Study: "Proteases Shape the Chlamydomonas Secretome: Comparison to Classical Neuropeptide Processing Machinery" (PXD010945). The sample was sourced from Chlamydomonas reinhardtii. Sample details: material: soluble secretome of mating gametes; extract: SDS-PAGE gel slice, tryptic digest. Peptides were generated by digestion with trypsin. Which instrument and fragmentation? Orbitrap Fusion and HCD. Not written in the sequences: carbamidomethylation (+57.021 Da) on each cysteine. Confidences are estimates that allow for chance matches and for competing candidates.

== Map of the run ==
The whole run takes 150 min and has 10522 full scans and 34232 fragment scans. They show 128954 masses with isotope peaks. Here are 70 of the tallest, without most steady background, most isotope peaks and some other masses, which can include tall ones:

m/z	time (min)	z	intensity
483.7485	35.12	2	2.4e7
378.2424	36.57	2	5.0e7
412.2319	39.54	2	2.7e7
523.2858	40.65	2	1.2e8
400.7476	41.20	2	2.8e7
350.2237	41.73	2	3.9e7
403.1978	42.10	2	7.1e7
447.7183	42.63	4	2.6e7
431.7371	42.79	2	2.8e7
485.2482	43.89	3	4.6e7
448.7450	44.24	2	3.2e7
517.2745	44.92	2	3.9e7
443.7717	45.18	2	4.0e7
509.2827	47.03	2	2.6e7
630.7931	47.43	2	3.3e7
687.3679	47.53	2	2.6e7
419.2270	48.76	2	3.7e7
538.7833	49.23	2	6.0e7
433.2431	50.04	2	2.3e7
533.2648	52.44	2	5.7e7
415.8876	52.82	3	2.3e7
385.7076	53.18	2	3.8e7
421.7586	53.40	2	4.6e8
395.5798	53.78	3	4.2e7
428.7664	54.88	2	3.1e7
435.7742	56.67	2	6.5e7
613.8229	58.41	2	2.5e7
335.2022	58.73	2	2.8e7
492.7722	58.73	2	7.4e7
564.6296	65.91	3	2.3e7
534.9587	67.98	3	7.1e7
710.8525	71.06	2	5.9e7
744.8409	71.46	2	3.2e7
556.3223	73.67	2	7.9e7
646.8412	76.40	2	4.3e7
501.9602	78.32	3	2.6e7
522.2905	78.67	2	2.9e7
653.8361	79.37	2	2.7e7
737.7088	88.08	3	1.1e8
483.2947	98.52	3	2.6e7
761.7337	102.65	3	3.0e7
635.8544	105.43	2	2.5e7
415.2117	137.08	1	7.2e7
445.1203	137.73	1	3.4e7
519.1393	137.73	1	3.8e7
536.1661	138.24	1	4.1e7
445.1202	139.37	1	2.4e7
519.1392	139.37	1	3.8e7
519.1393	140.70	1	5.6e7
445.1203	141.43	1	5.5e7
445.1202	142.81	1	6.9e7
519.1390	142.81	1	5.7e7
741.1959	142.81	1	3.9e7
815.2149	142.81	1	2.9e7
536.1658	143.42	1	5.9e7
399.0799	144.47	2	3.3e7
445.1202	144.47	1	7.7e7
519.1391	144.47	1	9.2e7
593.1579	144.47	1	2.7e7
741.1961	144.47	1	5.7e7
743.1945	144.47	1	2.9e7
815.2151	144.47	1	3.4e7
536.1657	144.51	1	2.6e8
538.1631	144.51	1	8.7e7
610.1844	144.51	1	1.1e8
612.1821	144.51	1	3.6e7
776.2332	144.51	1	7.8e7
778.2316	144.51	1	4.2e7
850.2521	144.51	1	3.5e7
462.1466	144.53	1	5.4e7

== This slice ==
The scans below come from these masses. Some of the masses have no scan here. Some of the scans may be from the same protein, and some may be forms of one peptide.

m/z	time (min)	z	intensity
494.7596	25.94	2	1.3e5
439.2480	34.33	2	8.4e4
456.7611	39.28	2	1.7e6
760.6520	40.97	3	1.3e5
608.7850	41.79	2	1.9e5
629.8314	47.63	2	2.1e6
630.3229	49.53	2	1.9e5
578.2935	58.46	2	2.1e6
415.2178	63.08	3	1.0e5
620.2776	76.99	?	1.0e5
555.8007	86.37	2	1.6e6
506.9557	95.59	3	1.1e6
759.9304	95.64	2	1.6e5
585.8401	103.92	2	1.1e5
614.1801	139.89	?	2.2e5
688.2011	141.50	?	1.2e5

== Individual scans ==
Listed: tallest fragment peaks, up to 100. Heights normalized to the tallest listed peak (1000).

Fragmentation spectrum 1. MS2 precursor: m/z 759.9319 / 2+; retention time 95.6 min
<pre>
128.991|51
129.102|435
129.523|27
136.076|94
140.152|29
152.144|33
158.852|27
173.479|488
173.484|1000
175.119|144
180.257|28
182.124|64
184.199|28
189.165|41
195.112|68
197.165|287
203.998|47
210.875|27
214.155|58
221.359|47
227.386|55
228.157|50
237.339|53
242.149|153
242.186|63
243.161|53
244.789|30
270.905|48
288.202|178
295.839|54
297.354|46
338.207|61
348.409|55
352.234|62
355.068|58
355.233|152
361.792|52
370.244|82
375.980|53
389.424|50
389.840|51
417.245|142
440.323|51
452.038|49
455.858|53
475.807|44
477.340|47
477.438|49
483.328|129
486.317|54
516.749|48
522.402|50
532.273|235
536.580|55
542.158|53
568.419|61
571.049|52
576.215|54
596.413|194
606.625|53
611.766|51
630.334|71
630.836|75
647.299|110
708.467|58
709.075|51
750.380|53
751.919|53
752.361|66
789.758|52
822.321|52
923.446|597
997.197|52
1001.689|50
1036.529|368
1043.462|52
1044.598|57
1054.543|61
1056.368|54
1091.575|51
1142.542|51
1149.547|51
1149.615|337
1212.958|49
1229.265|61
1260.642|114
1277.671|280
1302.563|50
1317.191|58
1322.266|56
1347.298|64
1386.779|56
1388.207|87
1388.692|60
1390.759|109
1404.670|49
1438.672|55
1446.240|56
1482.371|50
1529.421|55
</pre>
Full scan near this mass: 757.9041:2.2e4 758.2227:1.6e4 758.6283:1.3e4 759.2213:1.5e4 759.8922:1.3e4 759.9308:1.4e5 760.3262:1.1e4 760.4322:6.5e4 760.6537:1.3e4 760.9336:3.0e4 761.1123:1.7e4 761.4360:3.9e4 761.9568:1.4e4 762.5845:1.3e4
Possible peptides:
1. KIQLLYLDDEIR - secure
Peaks accounted for:
923.446 y7
1036.529 y8
1149.615 y9
1277.671 y10
532.273 y4
596.413 b5
288.202 y2
355.233 internal-IQL
175.119 y1
417.245 y3
483.328 b4
1260.642 y10-NH3
647.299 y5
1390.759 y11
136.076 imm Y
370.244 b3
630.836 y10-H2O++ 13C
630.334 y10-H2O++
242.186 b2
352.234 b3-H2O
568.419 a5

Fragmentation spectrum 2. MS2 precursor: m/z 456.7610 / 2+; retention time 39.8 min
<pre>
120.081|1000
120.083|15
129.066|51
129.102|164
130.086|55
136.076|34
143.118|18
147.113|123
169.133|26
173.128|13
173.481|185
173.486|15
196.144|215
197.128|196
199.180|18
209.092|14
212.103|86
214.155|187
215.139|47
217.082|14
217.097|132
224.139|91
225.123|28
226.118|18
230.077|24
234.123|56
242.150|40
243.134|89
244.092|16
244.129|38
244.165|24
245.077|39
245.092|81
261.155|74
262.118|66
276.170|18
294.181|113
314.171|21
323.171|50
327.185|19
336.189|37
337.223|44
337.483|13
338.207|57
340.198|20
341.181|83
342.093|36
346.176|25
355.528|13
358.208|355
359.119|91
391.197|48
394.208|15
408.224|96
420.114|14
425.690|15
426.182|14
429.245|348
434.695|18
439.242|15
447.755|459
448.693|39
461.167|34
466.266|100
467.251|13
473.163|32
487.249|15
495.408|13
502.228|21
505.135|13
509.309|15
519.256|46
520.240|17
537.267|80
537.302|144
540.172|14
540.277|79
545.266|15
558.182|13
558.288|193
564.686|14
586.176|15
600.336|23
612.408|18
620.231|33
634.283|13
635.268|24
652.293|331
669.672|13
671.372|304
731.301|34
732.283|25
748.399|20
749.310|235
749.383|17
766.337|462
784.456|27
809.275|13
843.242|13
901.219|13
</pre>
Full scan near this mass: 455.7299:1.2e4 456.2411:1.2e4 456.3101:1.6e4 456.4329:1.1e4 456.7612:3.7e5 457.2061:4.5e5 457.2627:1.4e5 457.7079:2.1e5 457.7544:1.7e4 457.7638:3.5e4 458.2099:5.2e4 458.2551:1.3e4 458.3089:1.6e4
Possible peptides:
1. QILEAPNK - secure
Peaks accounted for:
447.755 prec-H2O++
358.208 y3
429.245 y4
671.372 y6
558.288 y5
214.155 a2
129.102 y1-H2O
537.302 b5-H2O
147.113 y1
466.266 b4-H2O
224.139 b2-H2O
341.181 y3-NH3
540.277 y5-H2O
261.155 y2
338.207 b3-NH3
130.086 y1-NH3
337.223 b3-H2O
242.150 b2
244.129 y2-NH3
336.189 y6++
225.123 b2-NH3
784.456 y7
314.171 internal-LEA
340.198 y3-H2O
748.399 b7-H2O
327.185 y6-H2O++
749.383 b7-NH3
467.251 b4-NH3
Likely co-fragmented peptide: FNDENFK, charge 2, m/z 457.21; its peaks: b2 262.118, y2 294.181, y3 408.224, y4 537.267, b5 620.231, y5 652.293, y6 766.337

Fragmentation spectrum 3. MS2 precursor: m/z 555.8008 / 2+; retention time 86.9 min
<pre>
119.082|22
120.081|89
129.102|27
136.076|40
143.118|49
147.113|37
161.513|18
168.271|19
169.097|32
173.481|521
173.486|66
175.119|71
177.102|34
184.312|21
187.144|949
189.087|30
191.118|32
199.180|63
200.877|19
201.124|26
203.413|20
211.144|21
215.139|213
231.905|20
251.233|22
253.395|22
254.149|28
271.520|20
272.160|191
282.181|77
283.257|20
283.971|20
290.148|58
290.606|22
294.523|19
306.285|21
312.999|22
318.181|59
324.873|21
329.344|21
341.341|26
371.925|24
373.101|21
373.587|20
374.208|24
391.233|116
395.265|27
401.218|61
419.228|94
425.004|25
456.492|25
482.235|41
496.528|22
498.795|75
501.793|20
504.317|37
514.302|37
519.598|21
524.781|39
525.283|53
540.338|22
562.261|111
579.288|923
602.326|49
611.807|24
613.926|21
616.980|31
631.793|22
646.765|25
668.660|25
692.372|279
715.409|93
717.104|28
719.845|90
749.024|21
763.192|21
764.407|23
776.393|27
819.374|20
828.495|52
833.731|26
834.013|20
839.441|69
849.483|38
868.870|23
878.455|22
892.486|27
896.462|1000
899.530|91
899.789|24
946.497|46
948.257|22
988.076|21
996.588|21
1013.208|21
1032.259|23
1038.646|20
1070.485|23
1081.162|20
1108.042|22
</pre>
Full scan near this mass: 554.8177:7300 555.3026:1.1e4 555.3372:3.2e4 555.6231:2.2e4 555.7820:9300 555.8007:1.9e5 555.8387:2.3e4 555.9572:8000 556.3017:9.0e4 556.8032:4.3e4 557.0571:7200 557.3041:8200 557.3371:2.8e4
Possible peptides:
1. TLGFLPGYSR - secure
Peaks accounted for:
896.462 y8
187.144 a2
579.288 y5
692.372 y6
215.139 b2
272.160 b3
391.233 a4
562.261 y5-NH3
419.228 b4
120.081 imm F
175.119 y1
839.441 y7
401.218 b4-H2O
318.181 internal-LGF
290.148 y5++
482.235 y4
136.076 imm Y
514.302 b5-H2O
254.149 b3-H2O
878.455 y8-H2O
211.144 internal-LP

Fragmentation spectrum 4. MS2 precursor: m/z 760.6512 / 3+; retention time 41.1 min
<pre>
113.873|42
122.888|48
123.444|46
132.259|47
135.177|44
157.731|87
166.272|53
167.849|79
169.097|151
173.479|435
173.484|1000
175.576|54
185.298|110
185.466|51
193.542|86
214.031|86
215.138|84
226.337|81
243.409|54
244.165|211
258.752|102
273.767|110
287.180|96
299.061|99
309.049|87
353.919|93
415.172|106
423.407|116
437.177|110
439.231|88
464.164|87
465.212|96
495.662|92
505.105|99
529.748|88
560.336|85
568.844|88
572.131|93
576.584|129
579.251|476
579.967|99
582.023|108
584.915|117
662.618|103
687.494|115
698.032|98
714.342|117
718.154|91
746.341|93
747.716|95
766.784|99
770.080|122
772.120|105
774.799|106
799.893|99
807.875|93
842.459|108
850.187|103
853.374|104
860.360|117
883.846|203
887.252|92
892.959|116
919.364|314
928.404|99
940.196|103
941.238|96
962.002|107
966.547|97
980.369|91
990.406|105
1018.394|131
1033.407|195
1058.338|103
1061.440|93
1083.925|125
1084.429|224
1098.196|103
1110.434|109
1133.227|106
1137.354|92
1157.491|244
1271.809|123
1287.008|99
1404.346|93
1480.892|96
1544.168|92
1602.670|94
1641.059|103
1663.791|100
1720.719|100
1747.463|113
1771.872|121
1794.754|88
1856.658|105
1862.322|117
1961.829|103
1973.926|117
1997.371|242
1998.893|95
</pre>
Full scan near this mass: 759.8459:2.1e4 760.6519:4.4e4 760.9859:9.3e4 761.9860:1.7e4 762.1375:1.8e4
Possible peptides:
1. ITNNAAEEEEPAEDDGEEAPK with a sodium ion in place of a proton (+21.982 Da) (unlocalised) - uncertain
Peaks accounted for:
579.251 y11++
919.364 y17++
1157.491 y11
1084.429 y20++ 13C
244.165 y2
883.846 y16++
1033.407 y19++
1083.925 y20++
714.342 b7
860.360 y8
774.799 y14-H2O++
215.138 b2

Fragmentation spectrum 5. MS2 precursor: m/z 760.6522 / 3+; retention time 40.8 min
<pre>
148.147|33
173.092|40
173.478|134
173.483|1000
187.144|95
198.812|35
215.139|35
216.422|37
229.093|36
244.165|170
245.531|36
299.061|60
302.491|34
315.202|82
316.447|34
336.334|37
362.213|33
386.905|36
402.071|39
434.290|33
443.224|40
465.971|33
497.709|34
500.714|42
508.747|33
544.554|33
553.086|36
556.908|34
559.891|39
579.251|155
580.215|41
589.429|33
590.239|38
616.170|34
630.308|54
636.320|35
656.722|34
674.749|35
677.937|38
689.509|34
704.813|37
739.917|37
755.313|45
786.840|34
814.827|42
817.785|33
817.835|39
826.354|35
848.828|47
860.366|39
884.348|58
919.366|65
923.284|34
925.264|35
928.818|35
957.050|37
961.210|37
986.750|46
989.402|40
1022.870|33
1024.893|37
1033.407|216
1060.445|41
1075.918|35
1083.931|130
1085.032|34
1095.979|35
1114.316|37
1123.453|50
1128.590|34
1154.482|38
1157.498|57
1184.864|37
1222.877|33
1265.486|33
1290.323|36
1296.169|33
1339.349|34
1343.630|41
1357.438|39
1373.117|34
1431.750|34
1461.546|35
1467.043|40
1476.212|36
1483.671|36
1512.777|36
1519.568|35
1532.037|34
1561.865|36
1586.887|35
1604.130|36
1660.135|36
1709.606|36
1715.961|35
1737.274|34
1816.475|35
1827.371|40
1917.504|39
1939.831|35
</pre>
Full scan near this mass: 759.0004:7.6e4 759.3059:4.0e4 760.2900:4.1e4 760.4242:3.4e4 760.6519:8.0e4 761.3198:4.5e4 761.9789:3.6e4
Possible peptides:
1. ITNNAAEEEEPAEDDGEEAPK with a sodium ion in place of a proton (+21.982 Da) (unlocalised) - probable
Peaks accounted for:
1033.407 y19++
244.165 y2
579.251 y11++
1083.931 y20++
187.144 a2
315.202 y3
919.366 y17++
1157.498 y11
630.308 y6
1123.453 b10
1060.445 y10
989.402 y9
443.224 b4
860.366 y8
1024.893 y19-NH3++
215.139 b2

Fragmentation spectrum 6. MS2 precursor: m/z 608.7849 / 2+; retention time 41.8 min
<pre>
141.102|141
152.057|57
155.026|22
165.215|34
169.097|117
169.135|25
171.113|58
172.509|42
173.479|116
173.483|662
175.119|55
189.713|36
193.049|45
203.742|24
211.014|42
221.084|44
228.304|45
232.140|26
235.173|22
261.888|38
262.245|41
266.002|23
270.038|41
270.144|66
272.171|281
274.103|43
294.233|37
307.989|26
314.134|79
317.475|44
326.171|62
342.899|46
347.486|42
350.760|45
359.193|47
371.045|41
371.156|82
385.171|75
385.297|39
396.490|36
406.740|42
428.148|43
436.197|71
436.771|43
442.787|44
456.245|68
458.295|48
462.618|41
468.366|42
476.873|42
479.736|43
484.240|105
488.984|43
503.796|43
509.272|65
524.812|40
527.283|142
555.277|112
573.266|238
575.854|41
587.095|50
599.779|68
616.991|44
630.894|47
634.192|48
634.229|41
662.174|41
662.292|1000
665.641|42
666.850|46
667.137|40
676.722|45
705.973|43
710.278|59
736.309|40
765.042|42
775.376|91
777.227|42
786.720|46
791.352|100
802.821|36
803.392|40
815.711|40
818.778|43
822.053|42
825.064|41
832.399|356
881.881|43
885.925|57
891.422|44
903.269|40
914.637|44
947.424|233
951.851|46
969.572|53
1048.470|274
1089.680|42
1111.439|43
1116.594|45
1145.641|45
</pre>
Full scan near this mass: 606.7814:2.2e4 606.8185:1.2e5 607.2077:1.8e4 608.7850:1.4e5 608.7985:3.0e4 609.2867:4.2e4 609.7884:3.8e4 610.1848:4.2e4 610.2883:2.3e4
Possible peptides:
1. APTDGLPETCR - secure
Peaks accounted for:
662.292 y5
832.399 y7
1048.470 y9
573.266 y10++
947.424 y8
527.283 a6
141.102 a2
169.097 b2
555.277 b6
484.240 internal-PTDGL
775.376 y6
371.156 internal-PTDG
314.134 internal-PTD
385.171 b4
436.197 y3
599.779 prec-H2O++
270.144 b3
175.119 y1
274.103 internal-TDG

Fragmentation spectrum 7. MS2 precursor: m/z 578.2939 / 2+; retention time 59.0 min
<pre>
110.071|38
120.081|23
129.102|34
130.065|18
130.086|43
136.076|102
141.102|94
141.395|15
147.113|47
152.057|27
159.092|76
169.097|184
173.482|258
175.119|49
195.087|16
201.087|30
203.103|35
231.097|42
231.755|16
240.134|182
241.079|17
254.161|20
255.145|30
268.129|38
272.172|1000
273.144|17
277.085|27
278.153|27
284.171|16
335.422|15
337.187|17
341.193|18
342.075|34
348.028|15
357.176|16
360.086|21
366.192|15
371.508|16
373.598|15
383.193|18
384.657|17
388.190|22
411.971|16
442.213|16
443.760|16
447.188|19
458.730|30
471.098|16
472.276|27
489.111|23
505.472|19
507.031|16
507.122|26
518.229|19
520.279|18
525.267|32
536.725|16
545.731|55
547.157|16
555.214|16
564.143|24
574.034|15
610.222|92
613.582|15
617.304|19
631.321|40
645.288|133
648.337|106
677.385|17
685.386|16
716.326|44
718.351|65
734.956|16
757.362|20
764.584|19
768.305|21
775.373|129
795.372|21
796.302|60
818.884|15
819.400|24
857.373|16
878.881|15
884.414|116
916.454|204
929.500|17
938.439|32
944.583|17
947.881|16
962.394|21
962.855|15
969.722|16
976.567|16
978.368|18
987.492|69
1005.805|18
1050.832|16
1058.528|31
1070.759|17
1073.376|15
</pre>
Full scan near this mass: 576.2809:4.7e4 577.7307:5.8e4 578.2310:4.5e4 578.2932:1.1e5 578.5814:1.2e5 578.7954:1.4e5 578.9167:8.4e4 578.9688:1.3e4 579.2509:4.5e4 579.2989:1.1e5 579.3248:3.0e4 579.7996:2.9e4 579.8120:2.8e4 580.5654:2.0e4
Possible peptides:
1. PAAPTSPFDPR - secure
Peaks accounted for:
272.172 y2
916.454 y8
169.097 b2
240.134 b3
645.288 internal-PTSPFD
884.414 b9
141.102 a2
987.492 y9
718.351 y6
175.119 y1
631.321 y5
525.267 b6
1058.528 y10
458.730 y8++
255.145 y2-NH3
819.400 y7
120.081 imm F
254.161 y2-H2O
447.188 internal-SPFD
383.193 internal-PTSP
337.187 b4
357.176 internal-APTS

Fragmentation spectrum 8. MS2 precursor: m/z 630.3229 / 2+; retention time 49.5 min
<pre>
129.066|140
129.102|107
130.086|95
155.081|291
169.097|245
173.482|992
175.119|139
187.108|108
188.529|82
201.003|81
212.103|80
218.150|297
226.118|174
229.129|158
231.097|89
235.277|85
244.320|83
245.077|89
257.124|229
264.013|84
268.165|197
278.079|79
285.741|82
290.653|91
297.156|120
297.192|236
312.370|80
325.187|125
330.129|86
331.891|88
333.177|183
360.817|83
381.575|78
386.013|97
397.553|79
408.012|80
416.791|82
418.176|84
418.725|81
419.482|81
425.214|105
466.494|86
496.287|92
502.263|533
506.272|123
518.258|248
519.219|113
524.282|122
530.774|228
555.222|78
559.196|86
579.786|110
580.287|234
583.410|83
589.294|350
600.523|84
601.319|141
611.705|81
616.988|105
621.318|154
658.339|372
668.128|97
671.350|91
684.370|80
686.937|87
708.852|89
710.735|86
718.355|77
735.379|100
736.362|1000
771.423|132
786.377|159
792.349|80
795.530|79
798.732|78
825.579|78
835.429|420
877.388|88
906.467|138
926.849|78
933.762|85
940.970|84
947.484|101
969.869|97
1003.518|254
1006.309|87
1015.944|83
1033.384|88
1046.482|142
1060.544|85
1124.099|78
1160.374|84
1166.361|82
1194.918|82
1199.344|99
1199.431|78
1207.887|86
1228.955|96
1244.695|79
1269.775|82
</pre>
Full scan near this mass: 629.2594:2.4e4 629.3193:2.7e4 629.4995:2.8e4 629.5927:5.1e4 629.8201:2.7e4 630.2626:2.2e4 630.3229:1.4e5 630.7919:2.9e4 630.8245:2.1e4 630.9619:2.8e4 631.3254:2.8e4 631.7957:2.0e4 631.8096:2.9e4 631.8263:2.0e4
Possible peptides:
1. AGAGPAVFAGQN(+0.98)AK - secure
Peaks accounted for:
736.362 y7
502.263 y10++
835.429 y8
589.294 y6
218.150 y2
1003.518 y10
518.258 y5
257.124 b4
530.774 y11++
268.165 internal-PAV
333.177 y3
226.118 internal-AGP
229.129 a4
621.318 prec-H2O++
129.066 b2
906.467 y9
325.187 internal-GPAV
506.272 b7-H2O
524.282 b7
297.156 internal-AGPA
129.102 y1-H2O
425.214 b6
130.086 y1-NH3
496.287 a7
671.350 b8
1060.544 y11

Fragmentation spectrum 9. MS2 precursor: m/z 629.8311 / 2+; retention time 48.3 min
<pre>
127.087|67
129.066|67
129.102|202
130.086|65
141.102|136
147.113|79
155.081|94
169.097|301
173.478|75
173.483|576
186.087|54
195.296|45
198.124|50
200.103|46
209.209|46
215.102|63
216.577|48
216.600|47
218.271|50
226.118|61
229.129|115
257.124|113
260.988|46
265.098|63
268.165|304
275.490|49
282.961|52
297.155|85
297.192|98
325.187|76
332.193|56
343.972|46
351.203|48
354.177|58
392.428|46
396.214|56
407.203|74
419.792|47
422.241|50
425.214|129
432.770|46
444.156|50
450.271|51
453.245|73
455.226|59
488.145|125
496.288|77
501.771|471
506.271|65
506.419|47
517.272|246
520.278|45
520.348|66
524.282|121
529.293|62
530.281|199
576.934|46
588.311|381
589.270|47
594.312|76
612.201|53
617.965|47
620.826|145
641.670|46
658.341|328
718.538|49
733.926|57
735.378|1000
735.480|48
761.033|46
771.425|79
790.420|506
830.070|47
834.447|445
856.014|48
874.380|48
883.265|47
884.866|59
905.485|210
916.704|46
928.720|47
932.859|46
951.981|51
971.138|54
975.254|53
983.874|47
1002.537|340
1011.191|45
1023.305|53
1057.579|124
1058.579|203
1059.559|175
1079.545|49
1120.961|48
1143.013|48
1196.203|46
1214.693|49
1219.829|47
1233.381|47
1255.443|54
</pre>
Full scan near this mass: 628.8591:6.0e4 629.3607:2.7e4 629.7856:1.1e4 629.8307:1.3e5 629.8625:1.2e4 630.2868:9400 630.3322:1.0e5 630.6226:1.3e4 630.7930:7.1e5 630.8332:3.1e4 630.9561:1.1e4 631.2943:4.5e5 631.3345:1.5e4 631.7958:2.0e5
Compared with scan 8, the neutral mass is about 0.98 Da lighter. Shared peaks include that scan's b2, b4, b6 and b7. Shifted by that mass: that scan's y3 to 332.193, y5 to 517.272, y6 to 588.311, y7 to 735.378, y8 to 834.447.
Possible peptides:
1. AGAGPAVFAGQNAK - secure
Peaks accounted for:
735.378 y7
501.771 y10++
834.447 y8
588.311 y6
1002.537 y10
268.165 internal-PAV
169.097 internal-PA
517.272 y5
905.485 y9
129.102 y1-H2O
530.281 y11++
1059.559 y11
620.826 prec-H2O++
141.102 internal-PA-CO
425.214 b6
524.282 b7
229.129 a4
257.124 b4
155.081 internal-GP
297.155 internal-AGPA
147.113 y1
496.288 a7
594.312 y13++
325.187 internal-GPAV
407.203 b6-H2O
453.245 y9++
129.066 b2
127.087 internal-GP-CO
130.086 y1-NH3
506.271 b7-H2O
226.118 internal-AGP
354.177 b5
332.193 y3
186.087 internal-GQ
200.103 b3

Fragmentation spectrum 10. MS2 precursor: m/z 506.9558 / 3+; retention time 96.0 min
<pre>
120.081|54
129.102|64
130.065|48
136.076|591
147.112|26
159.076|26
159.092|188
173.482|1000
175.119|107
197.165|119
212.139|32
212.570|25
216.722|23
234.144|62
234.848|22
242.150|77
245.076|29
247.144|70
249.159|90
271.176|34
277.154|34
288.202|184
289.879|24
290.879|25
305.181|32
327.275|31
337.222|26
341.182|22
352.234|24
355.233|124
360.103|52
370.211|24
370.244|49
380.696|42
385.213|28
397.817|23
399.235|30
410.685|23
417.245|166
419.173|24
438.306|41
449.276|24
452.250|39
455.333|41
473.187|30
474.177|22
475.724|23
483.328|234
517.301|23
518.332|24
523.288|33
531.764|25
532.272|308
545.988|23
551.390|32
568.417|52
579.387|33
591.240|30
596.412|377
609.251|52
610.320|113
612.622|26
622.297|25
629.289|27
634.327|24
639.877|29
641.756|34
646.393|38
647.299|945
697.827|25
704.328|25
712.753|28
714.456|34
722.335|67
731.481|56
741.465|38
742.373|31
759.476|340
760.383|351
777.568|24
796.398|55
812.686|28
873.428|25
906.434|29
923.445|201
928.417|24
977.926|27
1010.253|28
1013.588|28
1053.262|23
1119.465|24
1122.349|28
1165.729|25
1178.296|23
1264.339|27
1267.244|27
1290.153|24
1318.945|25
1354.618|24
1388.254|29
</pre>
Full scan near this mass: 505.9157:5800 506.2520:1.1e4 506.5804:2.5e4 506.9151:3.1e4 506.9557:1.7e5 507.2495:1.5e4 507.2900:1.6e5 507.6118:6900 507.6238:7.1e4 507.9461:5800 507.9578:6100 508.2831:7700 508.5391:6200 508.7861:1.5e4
The same neutral mass as scan 1, in a different charge state and at about the same time. The peaks in common include that scan's b4, b5, y1, y2, y3, y4, y5 and y7.
Possible peptides:
1. KIQLLYLDDEIR - secure
Peaks accounted for:
647.299 y5
136.076 imm Y
596.412 b5
760.383 y6
759.476 b6
532.272 y4
483.328 b4
923.445 y7
288.202 y2
417.245 y3
355.233 internal-IQL
175.119 y1
249.159 internal-LY-CO
242.150 internal-IQ
731.481 a6
568.417 a5
360.103 internal-DDE
370.244 b3
380.696 y6++
455.333 a4
741.465 b6-H2O
277.154 internal-LY
271.176 y2-NH3
579.387 b5-NH3
742.373 y6-H2O
399.235 y3-H2O
473.187 internal-LDDE
245.076 internal-DE
629.289 y5-H2O
352.234 b3-H2O

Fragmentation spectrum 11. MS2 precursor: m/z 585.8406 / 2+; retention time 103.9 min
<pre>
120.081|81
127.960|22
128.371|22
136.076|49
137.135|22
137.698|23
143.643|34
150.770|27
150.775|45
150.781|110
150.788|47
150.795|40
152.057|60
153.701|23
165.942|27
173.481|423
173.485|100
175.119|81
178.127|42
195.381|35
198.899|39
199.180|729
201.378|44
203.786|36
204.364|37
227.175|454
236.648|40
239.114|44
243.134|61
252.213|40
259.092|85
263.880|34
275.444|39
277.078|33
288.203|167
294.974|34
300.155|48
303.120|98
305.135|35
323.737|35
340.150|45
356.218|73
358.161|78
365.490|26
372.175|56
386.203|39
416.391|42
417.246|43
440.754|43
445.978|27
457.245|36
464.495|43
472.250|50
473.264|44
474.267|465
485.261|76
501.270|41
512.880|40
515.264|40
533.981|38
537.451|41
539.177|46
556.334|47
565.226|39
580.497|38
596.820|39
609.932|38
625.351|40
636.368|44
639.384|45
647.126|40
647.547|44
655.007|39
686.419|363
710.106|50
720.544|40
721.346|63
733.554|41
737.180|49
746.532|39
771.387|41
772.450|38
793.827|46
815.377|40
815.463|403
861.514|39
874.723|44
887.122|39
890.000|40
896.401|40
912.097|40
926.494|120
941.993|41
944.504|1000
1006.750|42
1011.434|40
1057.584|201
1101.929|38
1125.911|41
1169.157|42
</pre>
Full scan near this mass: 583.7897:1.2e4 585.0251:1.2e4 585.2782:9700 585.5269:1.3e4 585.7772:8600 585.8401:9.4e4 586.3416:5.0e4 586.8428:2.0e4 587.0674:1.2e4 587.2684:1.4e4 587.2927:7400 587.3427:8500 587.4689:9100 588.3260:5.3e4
Possible peptides:
1. LLEEVLGELR - secure
Peaks accounted for:
944.504 y8
199.180 a2
474.267 y4
227.175 b2
815.463 y7
686.419 y6
1057.584 y9
288.203 y2
926.494 y8-H2O
259.092 internal-EE
175.119 y1
358.161 internal-EEV
485.261 b4
356.218 b3
243.134 internal-LE
372.175 internal-LEE
300.155 internal-LGE
340.150 internal-EEV-H2O
417.246 y3
457.245 y4-NH3

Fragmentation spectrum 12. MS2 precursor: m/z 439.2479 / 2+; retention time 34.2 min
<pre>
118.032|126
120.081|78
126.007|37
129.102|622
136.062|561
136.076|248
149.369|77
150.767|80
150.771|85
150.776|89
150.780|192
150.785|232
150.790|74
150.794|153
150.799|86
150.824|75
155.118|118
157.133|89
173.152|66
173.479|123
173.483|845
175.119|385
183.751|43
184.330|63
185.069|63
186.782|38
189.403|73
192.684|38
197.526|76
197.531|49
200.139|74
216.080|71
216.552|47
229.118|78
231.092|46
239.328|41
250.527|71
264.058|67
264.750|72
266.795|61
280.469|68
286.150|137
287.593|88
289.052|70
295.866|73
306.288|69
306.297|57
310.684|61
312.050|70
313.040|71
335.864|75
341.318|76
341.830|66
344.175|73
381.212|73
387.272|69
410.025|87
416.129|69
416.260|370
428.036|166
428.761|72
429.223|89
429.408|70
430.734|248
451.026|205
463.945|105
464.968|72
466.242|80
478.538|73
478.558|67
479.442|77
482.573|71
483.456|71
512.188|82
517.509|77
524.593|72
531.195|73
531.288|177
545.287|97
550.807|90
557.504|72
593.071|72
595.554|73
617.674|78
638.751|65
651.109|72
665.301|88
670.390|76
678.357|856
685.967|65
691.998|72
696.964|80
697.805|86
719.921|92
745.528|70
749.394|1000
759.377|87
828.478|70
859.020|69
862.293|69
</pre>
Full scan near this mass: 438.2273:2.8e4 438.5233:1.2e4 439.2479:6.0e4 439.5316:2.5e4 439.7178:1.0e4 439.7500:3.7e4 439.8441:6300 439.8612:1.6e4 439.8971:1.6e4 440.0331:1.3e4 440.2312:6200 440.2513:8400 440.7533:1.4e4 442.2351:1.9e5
Possible peptides:
1. KAFDIQR - secure
Peaks accounted for:
749.394 y6
678.357 y5
175.119 y1
416.260 y3
430.734 prec-NH3++
531.288 y4
286.150 y2-NH3
120.081 imm F
200.139 b2

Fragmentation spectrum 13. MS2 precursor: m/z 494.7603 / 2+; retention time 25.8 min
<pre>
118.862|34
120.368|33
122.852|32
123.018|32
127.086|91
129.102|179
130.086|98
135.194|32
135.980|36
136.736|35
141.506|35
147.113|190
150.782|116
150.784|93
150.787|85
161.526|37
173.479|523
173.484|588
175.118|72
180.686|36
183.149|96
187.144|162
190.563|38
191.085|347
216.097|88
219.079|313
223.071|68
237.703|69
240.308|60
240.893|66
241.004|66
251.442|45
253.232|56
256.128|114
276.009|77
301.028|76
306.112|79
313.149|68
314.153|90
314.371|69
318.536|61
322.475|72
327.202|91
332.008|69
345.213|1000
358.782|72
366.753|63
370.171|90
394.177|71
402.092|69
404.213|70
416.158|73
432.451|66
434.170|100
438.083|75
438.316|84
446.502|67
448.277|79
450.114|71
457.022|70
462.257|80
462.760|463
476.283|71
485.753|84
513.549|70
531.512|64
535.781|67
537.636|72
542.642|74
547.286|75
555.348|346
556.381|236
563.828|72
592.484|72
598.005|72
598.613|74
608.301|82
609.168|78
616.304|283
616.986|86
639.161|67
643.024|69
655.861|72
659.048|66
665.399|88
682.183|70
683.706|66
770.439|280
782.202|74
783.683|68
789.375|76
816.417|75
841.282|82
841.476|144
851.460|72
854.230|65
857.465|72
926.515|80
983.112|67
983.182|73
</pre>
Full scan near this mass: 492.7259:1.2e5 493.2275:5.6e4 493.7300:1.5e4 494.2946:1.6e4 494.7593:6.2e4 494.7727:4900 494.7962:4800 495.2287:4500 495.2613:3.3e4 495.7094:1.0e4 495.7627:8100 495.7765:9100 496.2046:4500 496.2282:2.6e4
Possible peptides:
1. M(+15.99)ASQPIPTK - secure
Peaks accounted for:
345.213 y3
462.760 prec-CH4SO++
191.085 a2
555.348 y5
219.079 b2
770.439 y7
147.113 y1
129.102 y1-H2O
841.476 y8
434.170 b4
130.086 y1-NH3
327.202 y3-H2O
370.171 b4-CH4SO
665.399 y6-H2O
485.753 prec-H2O++
306.112 b3
416.158 b4-H2O
313.149 internal-SQP

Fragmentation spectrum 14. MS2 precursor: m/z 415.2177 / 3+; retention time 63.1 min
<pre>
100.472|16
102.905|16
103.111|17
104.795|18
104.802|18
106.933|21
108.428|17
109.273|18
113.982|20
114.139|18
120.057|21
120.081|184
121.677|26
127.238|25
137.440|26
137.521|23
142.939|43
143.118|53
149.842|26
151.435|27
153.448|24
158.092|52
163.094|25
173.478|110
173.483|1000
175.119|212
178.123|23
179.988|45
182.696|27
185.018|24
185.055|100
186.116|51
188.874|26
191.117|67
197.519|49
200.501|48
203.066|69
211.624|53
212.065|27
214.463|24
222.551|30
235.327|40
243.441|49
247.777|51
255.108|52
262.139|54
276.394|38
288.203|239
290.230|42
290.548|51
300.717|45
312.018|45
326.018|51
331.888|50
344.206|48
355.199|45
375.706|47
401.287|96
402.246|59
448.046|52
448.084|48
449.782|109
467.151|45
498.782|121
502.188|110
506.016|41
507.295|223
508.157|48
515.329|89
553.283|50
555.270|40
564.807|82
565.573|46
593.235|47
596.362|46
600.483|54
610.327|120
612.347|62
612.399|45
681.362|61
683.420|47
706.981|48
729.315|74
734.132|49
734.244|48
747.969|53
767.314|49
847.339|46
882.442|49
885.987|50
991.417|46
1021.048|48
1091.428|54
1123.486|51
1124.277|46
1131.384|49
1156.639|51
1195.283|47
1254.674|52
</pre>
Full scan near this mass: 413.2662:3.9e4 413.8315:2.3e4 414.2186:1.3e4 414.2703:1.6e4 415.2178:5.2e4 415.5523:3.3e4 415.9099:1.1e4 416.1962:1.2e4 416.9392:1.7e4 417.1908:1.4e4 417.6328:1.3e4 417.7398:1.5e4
Possible peptides:
1. DDDRINNLLR - secure
Peaks accounted for:
288.203 y2
507.295 y8++
175.119 y1
498.782 y8-NH3++
502.188 b4
449.782 y7++
401.287 y3
515.329 y4
564.807 y9++
729.315 b6
203.066 a2
612.347 y5-NH3
158.092 y1-NH3

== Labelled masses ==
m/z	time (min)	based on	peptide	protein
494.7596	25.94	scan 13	M(+15.99)ASQPIPTK	YPTC1
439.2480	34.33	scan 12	KAFDIQR	Plastid lipid-associated protein/fibrillin conserved domain-containing protein (A0A2K3DJF7)
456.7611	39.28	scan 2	QILEAPNK	Plastid lipid-associated protein/fibrillin conserved domain-containing protein (A0A2K3DJF7)
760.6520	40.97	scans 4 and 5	ITNNAAEEEEPAEDDGEEAPK, carrying a sodium ion in place of a proton (+21.982 Da) at an undetermined site	Plastid lipid-associated protein/fibrillin conserved domain-containing protein (A0A2K3DJF7)
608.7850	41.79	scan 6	APTDGLPETCR	Uncharacterized protein (A0A2K3CVJ8)
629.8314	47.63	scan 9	AGAGPAVFAGQNAK	Plastid lipid-associated protein/fibrillin conserved domain-containing protein (A0A2K3DJF7)
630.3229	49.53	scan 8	AGAGPAVFAGQN(+0.98)AK	Plastid lipid-associated protein/fibrillin conserved domain-containing protein (A0A2K3DJF7)
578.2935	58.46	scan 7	PAAPTSPFDPR	Plastid lipid-associated protein/fibrillin conserved domain-containing protein (A0A2K3DJF7)
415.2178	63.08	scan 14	DDDRINNLLR	Uncharacterized protein (A0A2K3CVJ8)
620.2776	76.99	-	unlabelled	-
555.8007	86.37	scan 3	TLGFLPGYSR	Plastid lipid-associated protein/fibrillin conserved domain-containing protein (A0A2K3DJF7)
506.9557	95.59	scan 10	KIQLLYLDDEIR	Plastid lipid-associated protein/fibrillin conserved domain-containing protein (A0A2K3DJF7)
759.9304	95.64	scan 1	KIQLLYLDDEIR	Plastid lipid-associated protein/fibrillin conserved domain-containing protein (A0A2K3DJF7)
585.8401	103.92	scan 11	LLEEVLGELR	Uncharacterized protein (A0A2K3CVJ8)
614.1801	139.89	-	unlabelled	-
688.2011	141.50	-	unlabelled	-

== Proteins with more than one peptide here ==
- Scans 1, 2, 3, 5, 7, 8, 9, 10 and 12: 7 peptides of Plastid lipid-associated protein/fibrillin conserved domain-containing protein (CHLRE_07g325736v5, A0A2K3DJF7). These scans cover residues 57-67, 138-159, 168-177, 209-227 and 260-280 of its 530 residues. Scan 4 may belong here too.
- Scans 6, 11 and 14: 3 peptides of Uncharacterized protein (CHLRE_11g476351v5, A0A2K3CVJ8). These scans cover residues 53-62, 202-211 and 268-278 of its 367 residues.